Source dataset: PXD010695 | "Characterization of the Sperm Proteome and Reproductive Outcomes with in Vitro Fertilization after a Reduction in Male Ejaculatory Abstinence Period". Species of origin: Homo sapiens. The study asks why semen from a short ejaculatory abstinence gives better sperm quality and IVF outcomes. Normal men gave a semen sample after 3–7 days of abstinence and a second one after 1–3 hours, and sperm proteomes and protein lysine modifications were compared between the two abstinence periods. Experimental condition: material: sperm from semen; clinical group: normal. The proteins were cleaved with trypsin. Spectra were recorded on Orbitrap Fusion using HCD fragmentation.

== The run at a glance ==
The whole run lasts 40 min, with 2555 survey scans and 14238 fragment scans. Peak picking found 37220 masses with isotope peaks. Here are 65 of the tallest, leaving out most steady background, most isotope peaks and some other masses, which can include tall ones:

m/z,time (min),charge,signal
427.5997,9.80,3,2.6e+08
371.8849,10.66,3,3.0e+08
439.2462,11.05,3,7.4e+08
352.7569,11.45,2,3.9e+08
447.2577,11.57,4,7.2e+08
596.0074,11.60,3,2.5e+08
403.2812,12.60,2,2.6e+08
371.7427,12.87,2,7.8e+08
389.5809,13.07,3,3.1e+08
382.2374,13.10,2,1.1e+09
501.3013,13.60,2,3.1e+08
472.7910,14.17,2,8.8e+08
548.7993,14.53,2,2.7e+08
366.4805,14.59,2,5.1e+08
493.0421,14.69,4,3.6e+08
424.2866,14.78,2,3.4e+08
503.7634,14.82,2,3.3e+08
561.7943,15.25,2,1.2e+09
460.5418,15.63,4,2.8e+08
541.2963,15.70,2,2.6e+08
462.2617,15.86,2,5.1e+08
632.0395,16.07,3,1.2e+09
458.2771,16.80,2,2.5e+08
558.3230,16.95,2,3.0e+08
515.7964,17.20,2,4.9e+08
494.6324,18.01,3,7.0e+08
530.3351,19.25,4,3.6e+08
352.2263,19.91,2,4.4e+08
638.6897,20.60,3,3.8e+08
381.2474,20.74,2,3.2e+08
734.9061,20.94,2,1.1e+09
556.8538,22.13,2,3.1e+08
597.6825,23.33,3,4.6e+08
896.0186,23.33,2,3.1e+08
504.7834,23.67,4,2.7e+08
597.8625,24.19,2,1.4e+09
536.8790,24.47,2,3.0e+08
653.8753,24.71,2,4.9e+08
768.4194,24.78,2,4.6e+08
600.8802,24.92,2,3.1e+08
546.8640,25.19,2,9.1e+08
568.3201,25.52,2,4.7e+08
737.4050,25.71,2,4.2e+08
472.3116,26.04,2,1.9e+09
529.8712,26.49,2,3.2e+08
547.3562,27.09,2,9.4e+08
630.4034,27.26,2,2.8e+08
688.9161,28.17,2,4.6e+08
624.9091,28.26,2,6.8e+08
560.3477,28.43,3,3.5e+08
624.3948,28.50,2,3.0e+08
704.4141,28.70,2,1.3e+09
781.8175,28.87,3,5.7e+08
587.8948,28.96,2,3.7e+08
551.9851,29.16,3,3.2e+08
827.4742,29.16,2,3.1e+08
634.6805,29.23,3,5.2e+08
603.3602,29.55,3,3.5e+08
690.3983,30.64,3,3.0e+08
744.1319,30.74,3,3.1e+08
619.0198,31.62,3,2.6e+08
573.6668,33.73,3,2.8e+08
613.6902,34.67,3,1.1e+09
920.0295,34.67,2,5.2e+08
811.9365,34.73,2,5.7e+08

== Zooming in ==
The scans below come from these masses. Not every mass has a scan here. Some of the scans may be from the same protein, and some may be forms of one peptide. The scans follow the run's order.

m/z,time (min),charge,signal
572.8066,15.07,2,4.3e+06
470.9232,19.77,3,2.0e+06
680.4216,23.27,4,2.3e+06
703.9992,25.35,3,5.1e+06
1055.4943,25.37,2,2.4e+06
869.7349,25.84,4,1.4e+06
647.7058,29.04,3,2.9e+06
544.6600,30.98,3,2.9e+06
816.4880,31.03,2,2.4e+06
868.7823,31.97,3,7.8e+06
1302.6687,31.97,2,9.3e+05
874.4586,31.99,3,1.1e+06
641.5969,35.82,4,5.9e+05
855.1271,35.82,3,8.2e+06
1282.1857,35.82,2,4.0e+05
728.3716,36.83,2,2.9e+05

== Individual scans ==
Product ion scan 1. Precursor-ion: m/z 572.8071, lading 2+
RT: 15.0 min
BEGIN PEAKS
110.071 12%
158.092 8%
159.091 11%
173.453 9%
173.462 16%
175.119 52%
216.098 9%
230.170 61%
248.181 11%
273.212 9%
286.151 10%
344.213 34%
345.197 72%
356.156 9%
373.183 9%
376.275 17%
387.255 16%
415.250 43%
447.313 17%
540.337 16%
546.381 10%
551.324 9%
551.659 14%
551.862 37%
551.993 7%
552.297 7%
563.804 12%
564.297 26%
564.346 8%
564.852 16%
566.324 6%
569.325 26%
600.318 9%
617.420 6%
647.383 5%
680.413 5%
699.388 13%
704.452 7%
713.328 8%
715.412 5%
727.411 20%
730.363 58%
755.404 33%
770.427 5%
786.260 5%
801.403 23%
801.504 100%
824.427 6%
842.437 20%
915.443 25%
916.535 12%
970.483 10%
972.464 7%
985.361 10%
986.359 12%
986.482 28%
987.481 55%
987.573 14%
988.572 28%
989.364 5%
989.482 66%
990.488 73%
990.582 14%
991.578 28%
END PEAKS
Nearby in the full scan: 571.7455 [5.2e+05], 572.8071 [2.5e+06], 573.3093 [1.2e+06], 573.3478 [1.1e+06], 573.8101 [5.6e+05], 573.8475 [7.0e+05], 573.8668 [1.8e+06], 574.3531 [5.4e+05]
Peak identities: 175.119 y1 +R, 730.363 y6, 801.403 y7 +A, 344.213 b1 +(+229.16)-N, 415.250 b2 +A, 569.325 b4 +PG, 755.404 b5 +W, 842.437 b6 +S, 158.092 y1-NH3, 286.151 y2-NH3, 373.183 y3-NH3, 552.297 b4-NH3, 824.427 b6-H2O, 387.255 a2, 727.411 a5, 563.804 precursor-H2O 2+, 564.297 precursor-NH3 2+, 159.091 imm W, 230.170 cleaved tag
Plausible peptides:
* (+229.16)-NAPGWSQR [high, 99%]
Protein: Radial spoke head protein 6 homolog A (RSPH6A, Q9H0K4)
Probable second peptide in the scan: (+229.16)-DPSAVAK(+229.16), 2+, precursor 573.35. Ions: 376.275 y1, 447.313 y2, 546.381 y3, 600.318 b4, 617.420 y4, 699.388 b5, 704.452 y5, 770.427 b6, 801.504 y6

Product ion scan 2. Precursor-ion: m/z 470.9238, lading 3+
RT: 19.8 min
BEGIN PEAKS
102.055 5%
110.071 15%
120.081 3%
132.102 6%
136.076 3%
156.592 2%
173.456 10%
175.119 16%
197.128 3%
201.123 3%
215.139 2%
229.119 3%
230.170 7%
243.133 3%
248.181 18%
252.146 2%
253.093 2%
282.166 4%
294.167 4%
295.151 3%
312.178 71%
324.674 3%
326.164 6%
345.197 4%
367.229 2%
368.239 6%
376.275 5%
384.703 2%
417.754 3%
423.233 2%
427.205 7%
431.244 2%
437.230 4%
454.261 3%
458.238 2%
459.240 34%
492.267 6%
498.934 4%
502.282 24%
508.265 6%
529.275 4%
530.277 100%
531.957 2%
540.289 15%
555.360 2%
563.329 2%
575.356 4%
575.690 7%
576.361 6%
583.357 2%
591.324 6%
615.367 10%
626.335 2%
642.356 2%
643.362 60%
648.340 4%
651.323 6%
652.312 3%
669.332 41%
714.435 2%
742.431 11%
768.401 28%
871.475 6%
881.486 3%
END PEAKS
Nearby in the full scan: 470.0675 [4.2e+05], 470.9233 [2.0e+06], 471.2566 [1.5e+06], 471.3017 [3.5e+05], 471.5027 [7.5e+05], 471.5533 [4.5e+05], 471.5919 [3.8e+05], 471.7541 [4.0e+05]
Peak identities: 175.119 y1 +R, 312.178 y2 +H, 156.592 y2 2+, 427.205 y3 +D, 540.289 y4 +L, 669.332 y5 +E, 768.401 y6 +V, 384.703 y6 2+, 881.486 y7 +L, 345.197 b1 +(+229.16)-D, 459.240 b2 +N, 530.277 b3 +A, 643.362 b4 +L, 742.431 b5 +V, 871.475 b6 +E, 294.167 y2-H2O, 295.151 y2-NH3, 651.323 y5-H2O, 326.164 y5-H2O 2+, 626.335 b4-NH3, 431.244 a2, 502.282 a3, 615.367 a4, 714.435 a5, 201.123 internal-VE-CO, 215.139 internal-EL-CO, 229.119 internal-VE, 243.133 internal-EL, 253.093 internal-DH, 102.055 imm E, 110.071 imm H, 230.170 cleaved tag
Plausible peptides:
* (+229.16)-DNALVELDHR [high, 99%]
Protein: Phospholipase DDHD1 (DDHD1, Q8NEL9)

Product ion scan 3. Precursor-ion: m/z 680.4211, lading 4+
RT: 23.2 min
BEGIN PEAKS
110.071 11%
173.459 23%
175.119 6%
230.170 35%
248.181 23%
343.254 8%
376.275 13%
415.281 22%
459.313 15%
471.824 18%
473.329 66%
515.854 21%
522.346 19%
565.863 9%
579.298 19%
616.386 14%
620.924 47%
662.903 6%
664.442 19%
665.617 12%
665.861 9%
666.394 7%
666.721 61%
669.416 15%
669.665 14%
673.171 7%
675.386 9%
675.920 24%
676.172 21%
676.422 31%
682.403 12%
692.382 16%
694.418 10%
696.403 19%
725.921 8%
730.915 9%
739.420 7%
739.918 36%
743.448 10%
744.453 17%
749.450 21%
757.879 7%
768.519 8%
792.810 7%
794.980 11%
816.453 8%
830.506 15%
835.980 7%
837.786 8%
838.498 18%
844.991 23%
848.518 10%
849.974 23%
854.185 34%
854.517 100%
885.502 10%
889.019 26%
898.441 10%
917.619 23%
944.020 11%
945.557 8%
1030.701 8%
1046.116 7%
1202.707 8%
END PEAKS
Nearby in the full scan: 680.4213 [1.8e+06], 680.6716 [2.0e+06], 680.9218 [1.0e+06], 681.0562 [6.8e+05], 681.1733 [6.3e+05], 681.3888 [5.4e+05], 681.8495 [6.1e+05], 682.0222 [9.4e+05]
Peak identities: 376.275 y1 +K(+229.16), 473.329 y2 +P, 917.619 y4 +SK(+229.16), 459.313 y4 2+, 1030.701 y5 +I, 515.854 y5 2+, 620.924 y7 2+ +PI, 664.442 y8 2+ +S, 744.453 y9 2+ +C(+57.02), 794.980 y10 2+ +T, 838.498 y11 2+ +S, 889.019 y12 2+ +T, 945.557 y13 2+ +L, 792.810 y15 3+ +K(+229.16)E, 343.254 b1 +(+229.16)-I, 415.281 b3 2+ +K(+229.16)E, 471.824 b4 2+ +L, 522.346 b5 2+ +T, 565.863 b6 2+ +S, 616.386 b7 2+ +T, 696.403 b8 2+ +C(+57.02), 739.918 b9 2+ +S, 844.991 b11 2+ +PI, 749.450 b14 3+ +ISK(+229.16), 730.915 b9-H2O 2+, 835.980 b11-H2O 2+, 675.920 precursor-H2O 4+, 768.519 internal-PIISK(+229.16), 230.170 cleaved tag, 676.172 precursor-H2O 4+ iso1, 676.422 precursor-H2O 4+ iso2
Plausible peptides:
* (+229.16)-IK(+229.16)ELTSTC(+57.02)SPIISK(+229.16)PK(+229.16) [high, 99%]
Protein: Heat shock 70 kDa protein 4 (HSPA4, P34932)

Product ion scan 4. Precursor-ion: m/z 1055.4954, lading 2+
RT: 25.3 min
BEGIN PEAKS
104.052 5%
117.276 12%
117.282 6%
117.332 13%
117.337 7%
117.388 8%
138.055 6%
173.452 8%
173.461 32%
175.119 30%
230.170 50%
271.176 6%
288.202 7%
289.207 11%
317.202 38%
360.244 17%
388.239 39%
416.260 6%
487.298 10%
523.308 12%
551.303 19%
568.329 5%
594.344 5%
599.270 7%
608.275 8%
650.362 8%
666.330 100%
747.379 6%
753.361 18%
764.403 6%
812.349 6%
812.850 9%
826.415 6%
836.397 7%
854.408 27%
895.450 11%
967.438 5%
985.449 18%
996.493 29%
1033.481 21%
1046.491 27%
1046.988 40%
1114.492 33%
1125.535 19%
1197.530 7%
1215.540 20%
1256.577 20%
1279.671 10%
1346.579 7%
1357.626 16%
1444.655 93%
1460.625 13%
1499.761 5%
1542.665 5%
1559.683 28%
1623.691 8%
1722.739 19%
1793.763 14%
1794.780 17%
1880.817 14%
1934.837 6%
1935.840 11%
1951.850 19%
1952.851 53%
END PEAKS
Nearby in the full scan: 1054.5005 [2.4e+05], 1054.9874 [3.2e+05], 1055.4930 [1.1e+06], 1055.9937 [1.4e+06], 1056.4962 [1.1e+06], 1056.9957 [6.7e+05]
Peak identities: 175.119 y1 +R, 288.202 y2 +I, 416.260 y3 +Q, 487.298 y4 +A, 650.362 y5 +Y, 764.403 y6 +N, 895.450 y7 +M, 996.493 y8 +T, 1125.535 y9 +E, 1256.577 y10 +M, 1357.626 y11 +T, 1444.655 y12 +S, 1559.683 y13 +D, 1722.739 y14 +Y, 317.202 b1 +(+229.16)-S, 388.239 b2 +A, 551.303 b3 +Y, 666.330 b4 +D, 753.361 b5 +S, 854.408 b6 +T, 985.449 b7 +M, 1114.492 b8 +E, 1215.540 b9 +T, 1346.579 b10 +M, 1460.625 b11 +N, 1623.691 b12 +Y, 271.176 y2-NH3, 747.379 y6-NH3, 1542.665 y13-NH3, 836.397 b6-H2O, 967.438 b7-H2O, 1197.530 b9-H2O, 289.207 a1, 360.244 a2, 523.308 a3, 826.415 a6, 1046.491 precursor-H2O 2+, 1046.988 precursor-NH3 2+, 104.052 imm M, 230.170 cleaved tag
Plausible peptides:
* (+229.16)-SAYDSTMETMNYAQIR [high, 99%]
Protein: ATP-citrate synthase (ACLY, P53396)

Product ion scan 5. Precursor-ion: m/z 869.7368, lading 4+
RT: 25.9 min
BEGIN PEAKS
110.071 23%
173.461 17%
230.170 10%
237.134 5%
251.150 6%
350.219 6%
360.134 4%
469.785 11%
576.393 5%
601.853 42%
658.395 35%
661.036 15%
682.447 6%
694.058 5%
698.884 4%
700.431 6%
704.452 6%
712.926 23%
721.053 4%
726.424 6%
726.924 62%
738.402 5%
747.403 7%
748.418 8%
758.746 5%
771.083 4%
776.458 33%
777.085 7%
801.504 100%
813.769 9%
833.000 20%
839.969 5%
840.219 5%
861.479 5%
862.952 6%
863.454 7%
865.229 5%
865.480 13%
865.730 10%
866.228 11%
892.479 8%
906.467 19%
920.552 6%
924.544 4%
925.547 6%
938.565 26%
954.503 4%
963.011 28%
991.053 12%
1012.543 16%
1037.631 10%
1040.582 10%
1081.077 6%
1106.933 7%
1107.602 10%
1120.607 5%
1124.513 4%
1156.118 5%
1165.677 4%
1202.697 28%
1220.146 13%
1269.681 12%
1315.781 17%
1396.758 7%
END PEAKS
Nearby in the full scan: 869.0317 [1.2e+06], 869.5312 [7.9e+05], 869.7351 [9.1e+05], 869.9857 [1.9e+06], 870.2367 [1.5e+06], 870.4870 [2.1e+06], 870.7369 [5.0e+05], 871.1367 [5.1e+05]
Peak identities: no ion series assigned
Plausible peptides: none found

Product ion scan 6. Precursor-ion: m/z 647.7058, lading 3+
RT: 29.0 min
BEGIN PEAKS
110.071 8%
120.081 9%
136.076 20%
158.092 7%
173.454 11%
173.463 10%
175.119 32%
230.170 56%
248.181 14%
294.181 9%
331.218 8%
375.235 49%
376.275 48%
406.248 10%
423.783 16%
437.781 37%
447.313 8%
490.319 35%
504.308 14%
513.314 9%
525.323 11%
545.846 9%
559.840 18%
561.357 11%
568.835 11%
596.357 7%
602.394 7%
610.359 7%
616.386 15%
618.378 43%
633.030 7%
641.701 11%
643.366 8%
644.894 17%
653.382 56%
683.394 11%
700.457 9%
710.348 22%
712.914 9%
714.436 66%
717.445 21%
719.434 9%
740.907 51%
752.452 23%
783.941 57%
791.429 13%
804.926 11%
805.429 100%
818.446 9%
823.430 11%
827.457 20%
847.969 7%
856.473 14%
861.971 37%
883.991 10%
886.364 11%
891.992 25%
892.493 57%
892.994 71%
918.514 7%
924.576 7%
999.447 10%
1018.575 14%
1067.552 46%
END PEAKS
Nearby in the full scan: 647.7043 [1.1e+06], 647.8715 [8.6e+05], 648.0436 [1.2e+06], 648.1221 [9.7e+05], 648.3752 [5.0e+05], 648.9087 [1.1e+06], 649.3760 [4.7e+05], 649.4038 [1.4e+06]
Peak identities: 175.119 y1 +R, 375.235 y3 +SL, 710.348 y6 +GYD, 823.430 y7 +I, 1067.552 y9 +PF, 712.914 y10 2+ +K(+229.16), 331.218 b1 +(+229.16)-T, 437.781 b3 2+ +WK(+229.16), 559.840 b5 2+ +PF, 616.386 b6 2+ +I, 644.894 b7 2+ +G, 783.941 b9 2+ +YD, 827.457 b10 2+ +S, 883.991 b11 2+ +L, 158.092 y1-NH3, 818.446 b10-H2O 2+, 641.701 precursor-H2O 3+, 120.081 imm F, 136.076 imm Y, 230.170 cleaved tag
Plausible peptides:
* (+229.16)-TWK(+229.16)PFIGYDSLR [high, 99%]
Protein: Phospholipase DDHD1 (DDHD1, Q8NEL9)

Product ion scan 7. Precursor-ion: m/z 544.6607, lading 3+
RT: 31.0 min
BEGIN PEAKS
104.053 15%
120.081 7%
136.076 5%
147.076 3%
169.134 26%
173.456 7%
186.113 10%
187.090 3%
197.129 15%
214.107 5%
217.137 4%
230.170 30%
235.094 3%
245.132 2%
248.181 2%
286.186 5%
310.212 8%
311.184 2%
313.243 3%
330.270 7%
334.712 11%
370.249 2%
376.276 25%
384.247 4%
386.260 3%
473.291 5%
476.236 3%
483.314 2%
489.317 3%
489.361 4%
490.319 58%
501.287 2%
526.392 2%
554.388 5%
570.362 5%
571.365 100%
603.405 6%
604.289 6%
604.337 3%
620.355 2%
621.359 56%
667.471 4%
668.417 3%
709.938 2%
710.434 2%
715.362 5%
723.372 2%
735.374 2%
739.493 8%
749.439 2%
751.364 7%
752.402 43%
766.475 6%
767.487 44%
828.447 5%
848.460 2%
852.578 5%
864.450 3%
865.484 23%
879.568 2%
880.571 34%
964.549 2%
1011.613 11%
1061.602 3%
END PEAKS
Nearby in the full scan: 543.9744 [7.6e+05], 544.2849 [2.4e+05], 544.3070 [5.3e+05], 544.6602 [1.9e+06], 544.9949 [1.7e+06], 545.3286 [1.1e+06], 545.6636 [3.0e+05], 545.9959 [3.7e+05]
Peak identities: 376.276 y1 +K(+229.16), 490.319 y2 +N, 621.359 y3 +M, 311.184 y3 2+, 752.402 y4 +M, 865.484 y5 +L, 964.549 y6 +V, 1061.602 y7 +P, 571.365 b2 +(+229.16)-IK(+100.02), 286.186 b2 2+, 668.417 b3 +P, 334.712 b3 2+, 767.487 b4 +V, 384.247 b4 2+, 880.571 b5 +L, 1011.613 b6 +M, 473.291 y2-NH3, 604.337 y3-NH3, 735.374 y4-NH3, 848.460 y5-NH3, 739.493 a4, 852.578 a5, 169.134 internal-PV-CO, 197.129 internal-PV, 217.137 internal-LM-CO, 245.132 internal-LM, 310.212 internal-PVL, 104.053 imm M, 230.170 cleaved tag
Plausible peptides:
* (+229.16)-IK(+100.02)PVLMMNK(+229.16) [fairly high, 90%]
Protein: Elongation factor 2 (EEF2, P13639)

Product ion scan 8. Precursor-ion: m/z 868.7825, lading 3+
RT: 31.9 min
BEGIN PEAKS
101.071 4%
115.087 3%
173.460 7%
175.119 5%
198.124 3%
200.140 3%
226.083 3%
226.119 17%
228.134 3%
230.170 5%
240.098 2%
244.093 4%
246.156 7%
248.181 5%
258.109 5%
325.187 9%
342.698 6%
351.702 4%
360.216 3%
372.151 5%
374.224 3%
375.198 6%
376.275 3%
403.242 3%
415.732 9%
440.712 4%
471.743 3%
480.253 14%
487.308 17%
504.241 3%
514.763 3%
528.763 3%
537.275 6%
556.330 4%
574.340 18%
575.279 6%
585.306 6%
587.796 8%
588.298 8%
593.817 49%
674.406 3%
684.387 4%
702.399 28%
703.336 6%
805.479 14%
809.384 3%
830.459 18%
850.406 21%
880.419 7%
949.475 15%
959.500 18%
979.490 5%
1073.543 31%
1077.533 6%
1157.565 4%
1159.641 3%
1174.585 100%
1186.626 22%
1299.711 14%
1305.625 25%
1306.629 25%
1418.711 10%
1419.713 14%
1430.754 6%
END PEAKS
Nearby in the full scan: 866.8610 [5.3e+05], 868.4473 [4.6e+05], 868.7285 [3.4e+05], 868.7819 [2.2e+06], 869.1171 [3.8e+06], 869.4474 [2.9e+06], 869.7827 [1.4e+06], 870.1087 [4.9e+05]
Peak identities: 175.119 y1 +R, 246.156 y2 +A, 375.198 y3 +E, 504.241 y4 +E, 575.279 y5 +A, 703.336 y6 +Q, 850.406 y7 +F, 949.475 y8 +V, 1077.533 y9 +Q, 1174.585 y10 +P, 587.796 y10 2+, 1305.625 y11 +M, 1418.711 y12 +L, 374.224 b2 +(+229.16)-GS, 487.308 b3 +L, 574.340 b4 +S, 702.399 b5 +Q, 830.459 b6 +Q, 959.500 b7 +E, 1073.543 b8 +N, 1186.626 b9 +L, 1299.711 b10 +L, 1430.754 b11 +M, 1157.565 y10-NH3, 556.330 b4-H2O, 684.387 b5-H2O, 674.406 a5, 198.124 internal-PQ-CO, 200.140 internal-NL-CO, 226.083 internal-EN-H2O, 226.119 internal-PQ, 228.134 internal-NL, 240.098 internal-QE-H2O, 244.093 internal-EN, 258.109 internal-QE, 325.187 internal-PQV, 372.151 internal-QEN, 101.071 imm Q, 230.170 cleaved tag, 588.298 y10 2+ iso1, 1306.629 y11 iso1, 1419.713 y12 iso1
Plausible peptides:
* (+229.16)-GSLSQQENLLMPQVFQAEEAR [high, 99%]
Protein: Radial spoke head protein 6 homolog A (RSPH6A, Q9H0K4)
Probable second peptide in the scan: (+229.16)-YAAC(+57.02)NAVGQMATDFAPGFQK(+229.16), 3+, precursor 869.11. Ions: 376.275 y1, 805.479 y5, 809.384 b5, 880.419 b6, 979.490 b7

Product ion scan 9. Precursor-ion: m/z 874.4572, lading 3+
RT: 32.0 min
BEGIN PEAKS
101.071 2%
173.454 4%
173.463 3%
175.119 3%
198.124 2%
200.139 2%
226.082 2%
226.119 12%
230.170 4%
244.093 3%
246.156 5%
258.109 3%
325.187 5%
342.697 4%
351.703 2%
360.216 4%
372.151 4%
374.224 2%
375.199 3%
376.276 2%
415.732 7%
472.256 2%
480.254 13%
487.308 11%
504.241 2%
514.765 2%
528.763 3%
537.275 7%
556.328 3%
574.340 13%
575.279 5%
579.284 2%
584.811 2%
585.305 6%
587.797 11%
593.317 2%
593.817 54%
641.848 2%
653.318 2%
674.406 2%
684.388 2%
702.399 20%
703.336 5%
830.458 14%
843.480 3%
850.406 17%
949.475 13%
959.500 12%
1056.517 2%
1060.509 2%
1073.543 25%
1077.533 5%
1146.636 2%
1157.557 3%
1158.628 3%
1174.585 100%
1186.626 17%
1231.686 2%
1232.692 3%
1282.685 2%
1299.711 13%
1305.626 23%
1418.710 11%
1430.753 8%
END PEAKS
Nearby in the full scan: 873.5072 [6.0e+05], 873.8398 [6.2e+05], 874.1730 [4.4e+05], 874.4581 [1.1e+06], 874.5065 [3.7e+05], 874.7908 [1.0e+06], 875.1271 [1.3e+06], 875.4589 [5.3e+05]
Peak identities: 175.119 y1 +R, 246.156 y2 +A, 375.199 y3 +E, 504.241 y4 +E, 575.279 y5 +A, 703.336 y6 +Q, 850.406 y7 +F, 949.475 y8 +V, 1077.533 y9 +Q, 1174.585 y10 +P, 587.797 y10 2+, 374.224 b2 +(+229.16)-GS, 487.308 b3 +L, 574.340 b4 +S, 702.399 b5 +Q, 830.458 b6 +Q, 959.500 b7 +E, 1073.543 b8 +N, 1186.626 b9 +L, 1299.711 b10 +L, 1060.509 y9-NH3, 1157.557 y10-NH3, 579.284 y10-NH3 2+, 556.328 b4-H2O, 684.388 b5-H2O, 1056.517 b8-NH3, 1282.685 b10-NH3, 674.406 a5, 1158.628 a9, 198.124 internal-PQ-CO, 226.082 internal-EN-H2O, 226.119 internal-PQ, 244.093 internal-EN, 258.109 internal-QE, 325.187 internal-PQV, 372.151 internal-QEN, 472.256 internal-PQVF, 101.071 imm Q, 230.170 cleaved tag
Plausible peptides:
* (+229.16)-GSLSQQENLLM(+15.99)PQVFQAEEAR selected as M+1 [fairly high, 90%]
Protein: Radial spoke head protein 6 homolog A (RSPH6A, Q9H0K4)

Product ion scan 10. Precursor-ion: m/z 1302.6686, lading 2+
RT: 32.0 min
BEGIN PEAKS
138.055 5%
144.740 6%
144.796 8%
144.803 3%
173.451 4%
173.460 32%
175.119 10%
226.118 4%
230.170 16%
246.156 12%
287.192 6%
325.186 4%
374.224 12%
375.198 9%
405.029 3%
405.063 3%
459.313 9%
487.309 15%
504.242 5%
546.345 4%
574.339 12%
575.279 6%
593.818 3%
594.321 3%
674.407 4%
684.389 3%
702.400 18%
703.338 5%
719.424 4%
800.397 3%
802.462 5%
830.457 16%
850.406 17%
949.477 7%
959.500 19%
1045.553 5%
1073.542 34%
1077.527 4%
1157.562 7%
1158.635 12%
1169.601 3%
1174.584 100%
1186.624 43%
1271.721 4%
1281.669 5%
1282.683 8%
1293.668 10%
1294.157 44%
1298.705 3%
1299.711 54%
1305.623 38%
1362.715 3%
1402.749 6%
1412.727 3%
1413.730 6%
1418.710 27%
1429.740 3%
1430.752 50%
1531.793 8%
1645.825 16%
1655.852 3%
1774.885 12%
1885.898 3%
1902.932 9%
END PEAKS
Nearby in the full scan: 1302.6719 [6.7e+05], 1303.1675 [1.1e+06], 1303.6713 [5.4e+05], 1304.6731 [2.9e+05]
The same neutral mass as scan 8, in a different charge state and at about the same time. Recurring here: that scan's y5, y6, y7, y8, y9, y10, y11 and y12.
Peak identities: 175.119 y1 +R, 246.156 y2 +A, 375.198 y3 +E, 504.242 y4 +E, 575.279 y5 +A, 703.338 y6 +Q, 850.406 y7 +F, 949.477 y8 +V, 1077.527 y9 +Q, 1174.584 y10 +P, 1305.623 y11 +M, 1418.710 y12 +L, 1531.793 y13 +L, 1645.825 y14 +N, 1774.885 y15 +E, 1902.932 y16 +Q, 287.192 b1 +(+229.16)-G, 374.224 b2 +S, 487.309 b3 +L, 574.339 b4 +S, 702.400 b5 +Q, 830.457 b6 +Q, 959.500 b7 +E, 1073.542 b8 +N, 1186.624 b9 +L, 1299.711 b10 +L, 1430.752 b11 +M, 1655.852 b13 +PQ, 1157.562 y10-NH3, 1885.898 y16-NH3, 684.389 b5-H2O, 1169.601 b9-NH3, 1282.683 b10-NH3, 1413.730 b11-NH3, 459.313 a3, 546.345 a4, 674.407 a5, 802.462 a6, 1045.553 a8, 1158.635 a9, 1271.721 a10, 1402.749 a11, 1293.668 precursor-H2O 2+, 1294.157 precursor-NH3 2+, 226.118 internal-PQ, 325.186 internal-PQV, 230.170 cleaved tag
Plausible peptides:
* (+229.16)-GSLSQQENLLMPQVFQAEEAR [high, 99%]
Protein: Radial spoke head protein 6 homolog A (RSPH6A, Q9H0K4)

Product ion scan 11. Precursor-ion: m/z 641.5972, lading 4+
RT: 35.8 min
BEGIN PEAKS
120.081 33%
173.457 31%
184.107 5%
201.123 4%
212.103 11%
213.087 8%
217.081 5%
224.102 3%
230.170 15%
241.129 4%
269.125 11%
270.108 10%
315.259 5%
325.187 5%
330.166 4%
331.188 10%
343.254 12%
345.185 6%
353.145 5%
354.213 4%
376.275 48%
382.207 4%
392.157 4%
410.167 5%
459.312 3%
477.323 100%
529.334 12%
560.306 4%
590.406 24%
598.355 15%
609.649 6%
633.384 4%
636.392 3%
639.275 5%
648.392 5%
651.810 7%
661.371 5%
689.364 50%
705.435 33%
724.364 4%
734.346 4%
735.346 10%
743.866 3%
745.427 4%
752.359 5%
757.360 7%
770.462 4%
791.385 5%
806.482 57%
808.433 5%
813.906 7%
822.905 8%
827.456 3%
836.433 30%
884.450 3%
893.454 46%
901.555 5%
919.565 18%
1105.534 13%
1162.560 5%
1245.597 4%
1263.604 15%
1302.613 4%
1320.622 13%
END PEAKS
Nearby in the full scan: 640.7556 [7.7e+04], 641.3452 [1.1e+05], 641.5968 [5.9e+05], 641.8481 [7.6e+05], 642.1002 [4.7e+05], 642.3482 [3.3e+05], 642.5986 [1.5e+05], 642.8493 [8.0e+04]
Peak identities: 376.275 y1 +K(+229.16), 477.323 y2 +T, 590.406 y3 +I, 705.435 y4 +D, 806.482 y5 +T, 919.565 y6 +L, 343.254 b1 +(+229.16)-I, 529.334 b2 +W, 689.364 b3 +C(+57.02), 836.433 b4 +F, 893.454 b5 +G, 1105.534 b7 +PD, 1162.560 b8 +G, 1263.604 b9 +T, 1320.622 b10 +G, 459.312 y2-H2O, 901.555 y6-H2O, 827.456 y14-NH3 2+, 1245.597 b9-H2O, 1302.613 b10-H2O, 315.259 a1, 661.371 a3, 808.433 a4, 184.107 internal-PN-CO, 212.103 internal-PN, 213.087 internal-PD, 217.081 internal-TD, 269.125 internal-GPN, 270.108 internal-GPD, 325.187 internal-PNI, 330.166 internal-LTD, 382.207 internal-GPNI, 120.081 imm F, 230.170 cleaved tag
Plausible peptides:
* (+229.16)-IWC(+57.02)FGPDGTGPNILTDITK(+229.16) [high, 99%]
Protein: Elongation factor 2 (EEF2, P13639)

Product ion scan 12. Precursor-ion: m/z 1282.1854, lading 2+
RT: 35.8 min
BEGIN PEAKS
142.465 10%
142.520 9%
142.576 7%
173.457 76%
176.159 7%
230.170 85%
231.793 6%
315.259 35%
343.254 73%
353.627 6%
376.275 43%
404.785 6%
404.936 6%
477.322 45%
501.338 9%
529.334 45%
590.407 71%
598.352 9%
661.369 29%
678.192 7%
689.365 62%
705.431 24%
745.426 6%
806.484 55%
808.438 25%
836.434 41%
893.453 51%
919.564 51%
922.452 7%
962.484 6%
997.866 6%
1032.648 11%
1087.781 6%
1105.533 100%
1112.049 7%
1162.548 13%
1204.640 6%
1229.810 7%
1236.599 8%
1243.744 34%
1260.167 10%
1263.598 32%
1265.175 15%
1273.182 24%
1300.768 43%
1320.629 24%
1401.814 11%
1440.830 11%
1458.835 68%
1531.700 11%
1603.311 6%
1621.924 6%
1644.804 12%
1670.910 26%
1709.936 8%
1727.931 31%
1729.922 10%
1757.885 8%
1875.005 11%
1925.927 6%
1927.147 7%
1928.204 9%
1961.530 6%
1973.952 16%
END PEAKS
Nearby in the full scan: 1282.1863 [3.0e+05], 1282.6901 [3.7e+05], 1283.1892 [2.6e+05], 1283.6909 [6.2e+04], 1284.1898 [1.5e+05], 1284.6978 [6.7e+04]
Same neutral mass as scan 11, in a different charge state and at about the same time. Recurring here: that scan's b9, b10, y1, y2, y3, y4, y5 and y6.
Peak identities: 376.275 y1 +K(+229.16), 477.322 y2 +T, 590.407 y3 +I, 705.431 y4 +D, 806.484 y5 +T, 919.564 y6 +L, 1032.648 y7 +I, 1243.744 y9 +PN, 1300.768 y10 +G, 1401.814 y11 +T, 1458.835 y12 +G, 1670.910 y14 +PD, 1727.931 y15 +G, 1875.005 y16 +F, 343.254 b1 +(+229.16)-I, 529.334 b2 +W, 689.365 b3 +C(+57.02), 836.434 b4 +F, 893.453 b5 +G, 1105.533 b7 +PD, 1162.548 b8 +G, 1263.598 b9 +T, 1320.629 b10 +G, 1644.804 b13 +PNI, 1757.885 b14 +L, 1973.952 b16 +TD, 1440.830 y12-H2O, 1709.936 y15-H2O, 315.259 a1, 501.338 a2, 661.369 a3, 808.438 a4, 1273.182 precursor-H2O 2+, 230.170 cleaved tag
Plausible peptides:
* (+229.16)-IWC(+57.02)FGPDGTGPNILTDITK(+229.16) [high, 99%]
Protein: Elongation factor 2 (EEF2, P13639)

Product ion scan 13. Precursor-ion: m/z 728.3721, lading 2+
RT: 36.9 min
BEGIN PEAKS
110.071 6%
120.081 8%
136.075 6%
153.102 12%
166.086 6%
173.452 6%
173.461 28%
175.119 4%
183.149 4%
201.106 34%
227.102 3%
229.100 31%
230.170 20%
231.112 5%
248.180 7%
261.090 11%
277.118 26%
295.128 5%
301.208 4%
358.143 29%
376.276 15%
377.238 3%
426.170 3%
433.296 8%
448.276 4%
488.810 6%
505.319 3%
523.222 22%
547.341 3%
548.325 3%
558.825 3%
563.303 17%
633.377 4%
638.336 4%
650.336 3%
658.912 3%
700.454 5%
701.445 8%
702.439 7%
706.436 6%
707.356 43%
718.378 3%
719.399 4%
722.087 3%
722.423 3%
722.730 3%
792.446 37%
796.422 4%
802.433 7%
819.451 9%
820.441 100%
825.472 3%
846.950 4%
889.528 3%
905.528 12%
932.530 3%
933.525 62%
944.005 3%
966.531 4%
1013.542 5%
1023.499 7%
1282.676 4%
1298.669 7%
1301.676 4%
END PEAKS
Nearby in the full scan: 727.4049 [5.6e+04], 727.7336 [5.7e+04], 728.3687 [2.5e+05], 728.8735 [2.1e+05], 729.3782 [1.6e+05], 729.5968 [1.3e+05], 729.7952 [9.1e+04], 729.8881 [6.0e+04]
Peak identities: 166.086 y1 +F, 295.128 y2 +E, 426.170 y3 +M, 523.222 y4 +P, 301.208 b1 +(+229.16)-A, 448.276 b2 +F, 563.303 b3 +D, 650.336 b4 +S, 707.356 b5 +G, 820.441 b6 +I, 933.525 b7 +I, 277.118 y2-H2O, 802.433 b6-H2O, 792.446 a6, 905.528 a7, 201.106 internal-PM-CO, 229.100 internal-PM, 261.090 internal-ME, 358.143 internal-PME, 120.081 imm F, 230.170 cleaved tag
Plausible peptides:
* (+229.16)-AFDSGIIPMEF [high, 99%]
Protein: ATP-citrate synthase (ACLY, P53396)

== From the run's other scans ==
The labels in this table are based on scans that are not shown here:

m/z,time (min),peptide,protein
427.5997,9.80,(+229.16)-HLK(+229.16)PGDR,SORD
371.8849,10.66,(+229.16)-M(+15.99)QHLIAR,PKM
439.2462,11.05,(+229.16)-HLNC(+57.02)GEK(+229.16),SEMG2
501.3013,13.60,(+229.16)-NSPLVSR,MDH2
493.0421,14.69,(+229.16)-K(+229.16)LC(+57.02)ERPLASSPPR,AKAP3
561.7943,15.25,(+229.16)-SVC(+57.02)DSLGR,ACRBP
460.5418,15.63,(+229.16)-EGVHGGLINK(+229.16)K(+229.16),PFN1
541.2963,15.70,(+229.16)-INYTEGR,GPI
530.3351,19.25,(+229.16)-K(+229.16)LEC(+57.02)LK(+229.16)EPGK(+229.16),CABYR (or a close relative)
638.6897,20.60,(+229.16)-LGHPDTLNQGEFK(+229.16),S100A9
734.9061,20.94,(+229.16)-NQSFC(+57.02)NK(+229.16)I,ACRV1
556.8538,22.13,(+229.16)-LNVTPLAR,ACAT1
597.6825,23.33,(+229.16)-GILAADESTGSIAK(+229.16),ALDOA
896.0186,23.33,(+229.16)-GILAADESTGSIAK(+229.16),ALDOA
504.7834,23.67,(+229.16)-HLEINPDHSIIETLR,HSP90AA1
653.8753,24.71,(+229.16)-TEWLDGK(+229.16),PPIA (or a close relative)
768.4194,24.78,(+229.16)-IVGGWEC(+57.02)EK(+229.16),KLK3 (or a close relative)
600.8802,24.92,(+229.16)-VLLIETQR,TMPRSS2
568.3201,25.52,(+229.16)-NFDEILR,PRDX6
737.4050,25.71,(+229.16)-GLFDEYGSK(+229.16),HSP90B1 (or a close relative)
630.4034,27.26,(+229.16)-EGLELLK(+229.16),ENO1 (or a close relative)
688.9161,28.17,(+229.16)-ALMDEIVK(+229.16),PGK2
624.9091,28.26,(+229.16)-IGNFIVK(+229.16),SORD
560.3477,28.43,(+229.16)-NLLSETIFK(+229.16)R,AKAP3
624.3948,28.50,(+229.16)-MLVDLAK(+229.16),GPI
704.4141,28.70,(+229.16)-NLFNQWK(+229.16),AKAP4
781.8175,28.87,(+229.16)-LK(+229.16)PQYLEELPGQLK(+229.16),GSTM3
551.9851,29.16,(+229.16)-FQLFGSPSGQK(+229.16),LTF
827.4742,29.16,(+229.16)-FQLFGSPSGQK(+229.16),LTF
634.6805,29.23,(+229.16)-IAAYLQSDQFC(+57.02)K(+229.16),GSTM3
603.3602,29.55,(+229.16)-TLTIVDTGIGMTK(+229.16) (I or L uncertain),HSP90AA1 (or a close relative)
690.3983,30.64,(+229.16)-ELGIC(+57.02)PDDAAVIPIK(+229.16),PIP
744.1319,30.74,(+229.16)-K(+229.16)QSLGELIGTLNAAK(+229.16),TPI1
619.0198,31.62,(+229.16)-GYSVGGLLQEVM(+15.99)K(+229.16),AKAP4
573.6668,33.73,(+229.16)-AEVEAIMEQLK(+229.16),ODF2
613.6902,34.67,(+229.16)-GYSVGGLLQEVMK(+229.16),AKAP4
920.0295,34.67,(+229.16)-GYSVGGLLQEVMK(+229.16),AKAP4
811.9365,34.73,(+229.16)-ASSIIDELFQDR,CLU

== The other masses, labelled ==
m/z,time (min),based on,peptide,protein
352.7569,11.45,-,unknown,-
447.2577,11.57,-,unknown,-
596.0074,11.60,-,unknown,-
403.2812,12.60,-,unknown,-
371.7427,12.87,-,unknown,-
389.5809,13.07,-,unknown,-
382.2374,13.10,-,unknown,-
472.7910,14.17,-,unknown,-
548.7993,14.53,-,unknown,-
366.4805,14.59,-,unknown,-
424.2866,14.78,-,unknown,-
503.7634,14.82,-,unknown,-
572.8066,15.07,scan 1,(+229.16)-NAPGWSQR,RSPH6A
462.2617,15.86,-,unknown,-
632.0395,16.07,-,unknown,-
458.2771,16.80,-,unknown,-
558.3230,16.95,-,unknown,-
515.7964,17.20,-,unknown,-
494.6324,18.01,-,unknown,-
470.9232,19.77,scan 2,(+229.16)-DNALVELDHR,DDHD1
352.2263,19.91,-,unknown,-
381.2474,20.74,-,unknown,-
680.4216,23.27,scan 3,(+229.16)-IK(+229.16)ELTSTC(+57.02)SPIISK(+229.16)PK(+229.16),HSPA4
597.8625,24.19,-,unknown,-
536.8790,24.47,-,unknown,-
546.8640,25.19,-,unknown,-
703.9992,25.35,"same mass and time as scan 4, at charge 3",(+229.16)-SAYDSTMETMNYAQIR,ACLY
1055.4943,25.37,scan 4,(+229.16)-SAYDSTMETMNYAQIR,ACLY
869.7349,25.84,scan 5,unknown,-
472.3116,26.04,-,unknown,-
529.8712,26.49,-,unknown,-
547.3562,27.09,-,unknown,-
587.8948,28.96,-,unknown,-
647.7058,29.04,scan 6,(+229.16)-TWK(+229.16)PFIGYDSLR,DDHD1
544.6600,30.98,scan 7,(+229.16)-IK(+100.02)PVLMMNK(+229.16),EEF2
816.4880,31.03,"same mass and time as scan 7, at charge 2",(+229.16)-IK(+100.02)PVLMMNK(+229.16),EEF2
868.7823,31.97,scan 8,(+229.16)-GSLSQQENLLMPQVFQAEEAR,RSPH6A
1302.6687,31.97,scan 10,(+229.16)-GSLSQQENLLMPQVFQAEEAR,RSPH6A
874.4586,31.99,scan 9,(+229.16)-GSLSQQENLLM(+15.99)PQVFQAEEAR selected as M+1,RSPH6A
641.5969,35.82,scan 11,(+229.16)-IWC(+57.02)FGPDGTGPNILTDITK(+229.16),EEF2
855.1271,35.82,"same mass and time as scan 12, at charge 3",(+229.16)-IWC(+57.02)FGPDGTGPNILTDITK(+229.16),EEF2
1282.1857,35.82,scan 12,(+229.16)-IWC(+57.02)FGPDGTGPNILTDITK(+229.16),EEF2
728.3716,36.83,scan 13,(+229.16)-AFDSGIIPMEF,ACLY

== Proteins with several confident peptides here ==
- Scans 1, 8, 9 and 10: 2 peptides of Radial spoke head protein 6 homolog A (RSPH6A, Q9H0K4). These scans cover residues 53-81 of its 717 residues.
- Scans 2 and 6: 2 peptides of Phospholipase DDHD1 (DDHD1, Q8NEL9). These scans cover residues 178-189 and 837-846 of its 900 residues.
- Scans 4 and 13: 2 peptides of ATP-citrate synthase (ACLY, P53396). These scans cover residues 577-592 and 949-959 of its 1101 residues.
- Scans 7, 11 and 12: 2 peptides of Elongation factor 2 (EEF2, P13639). These scans cover residues 151-159 and 649-667 of its 858 residues.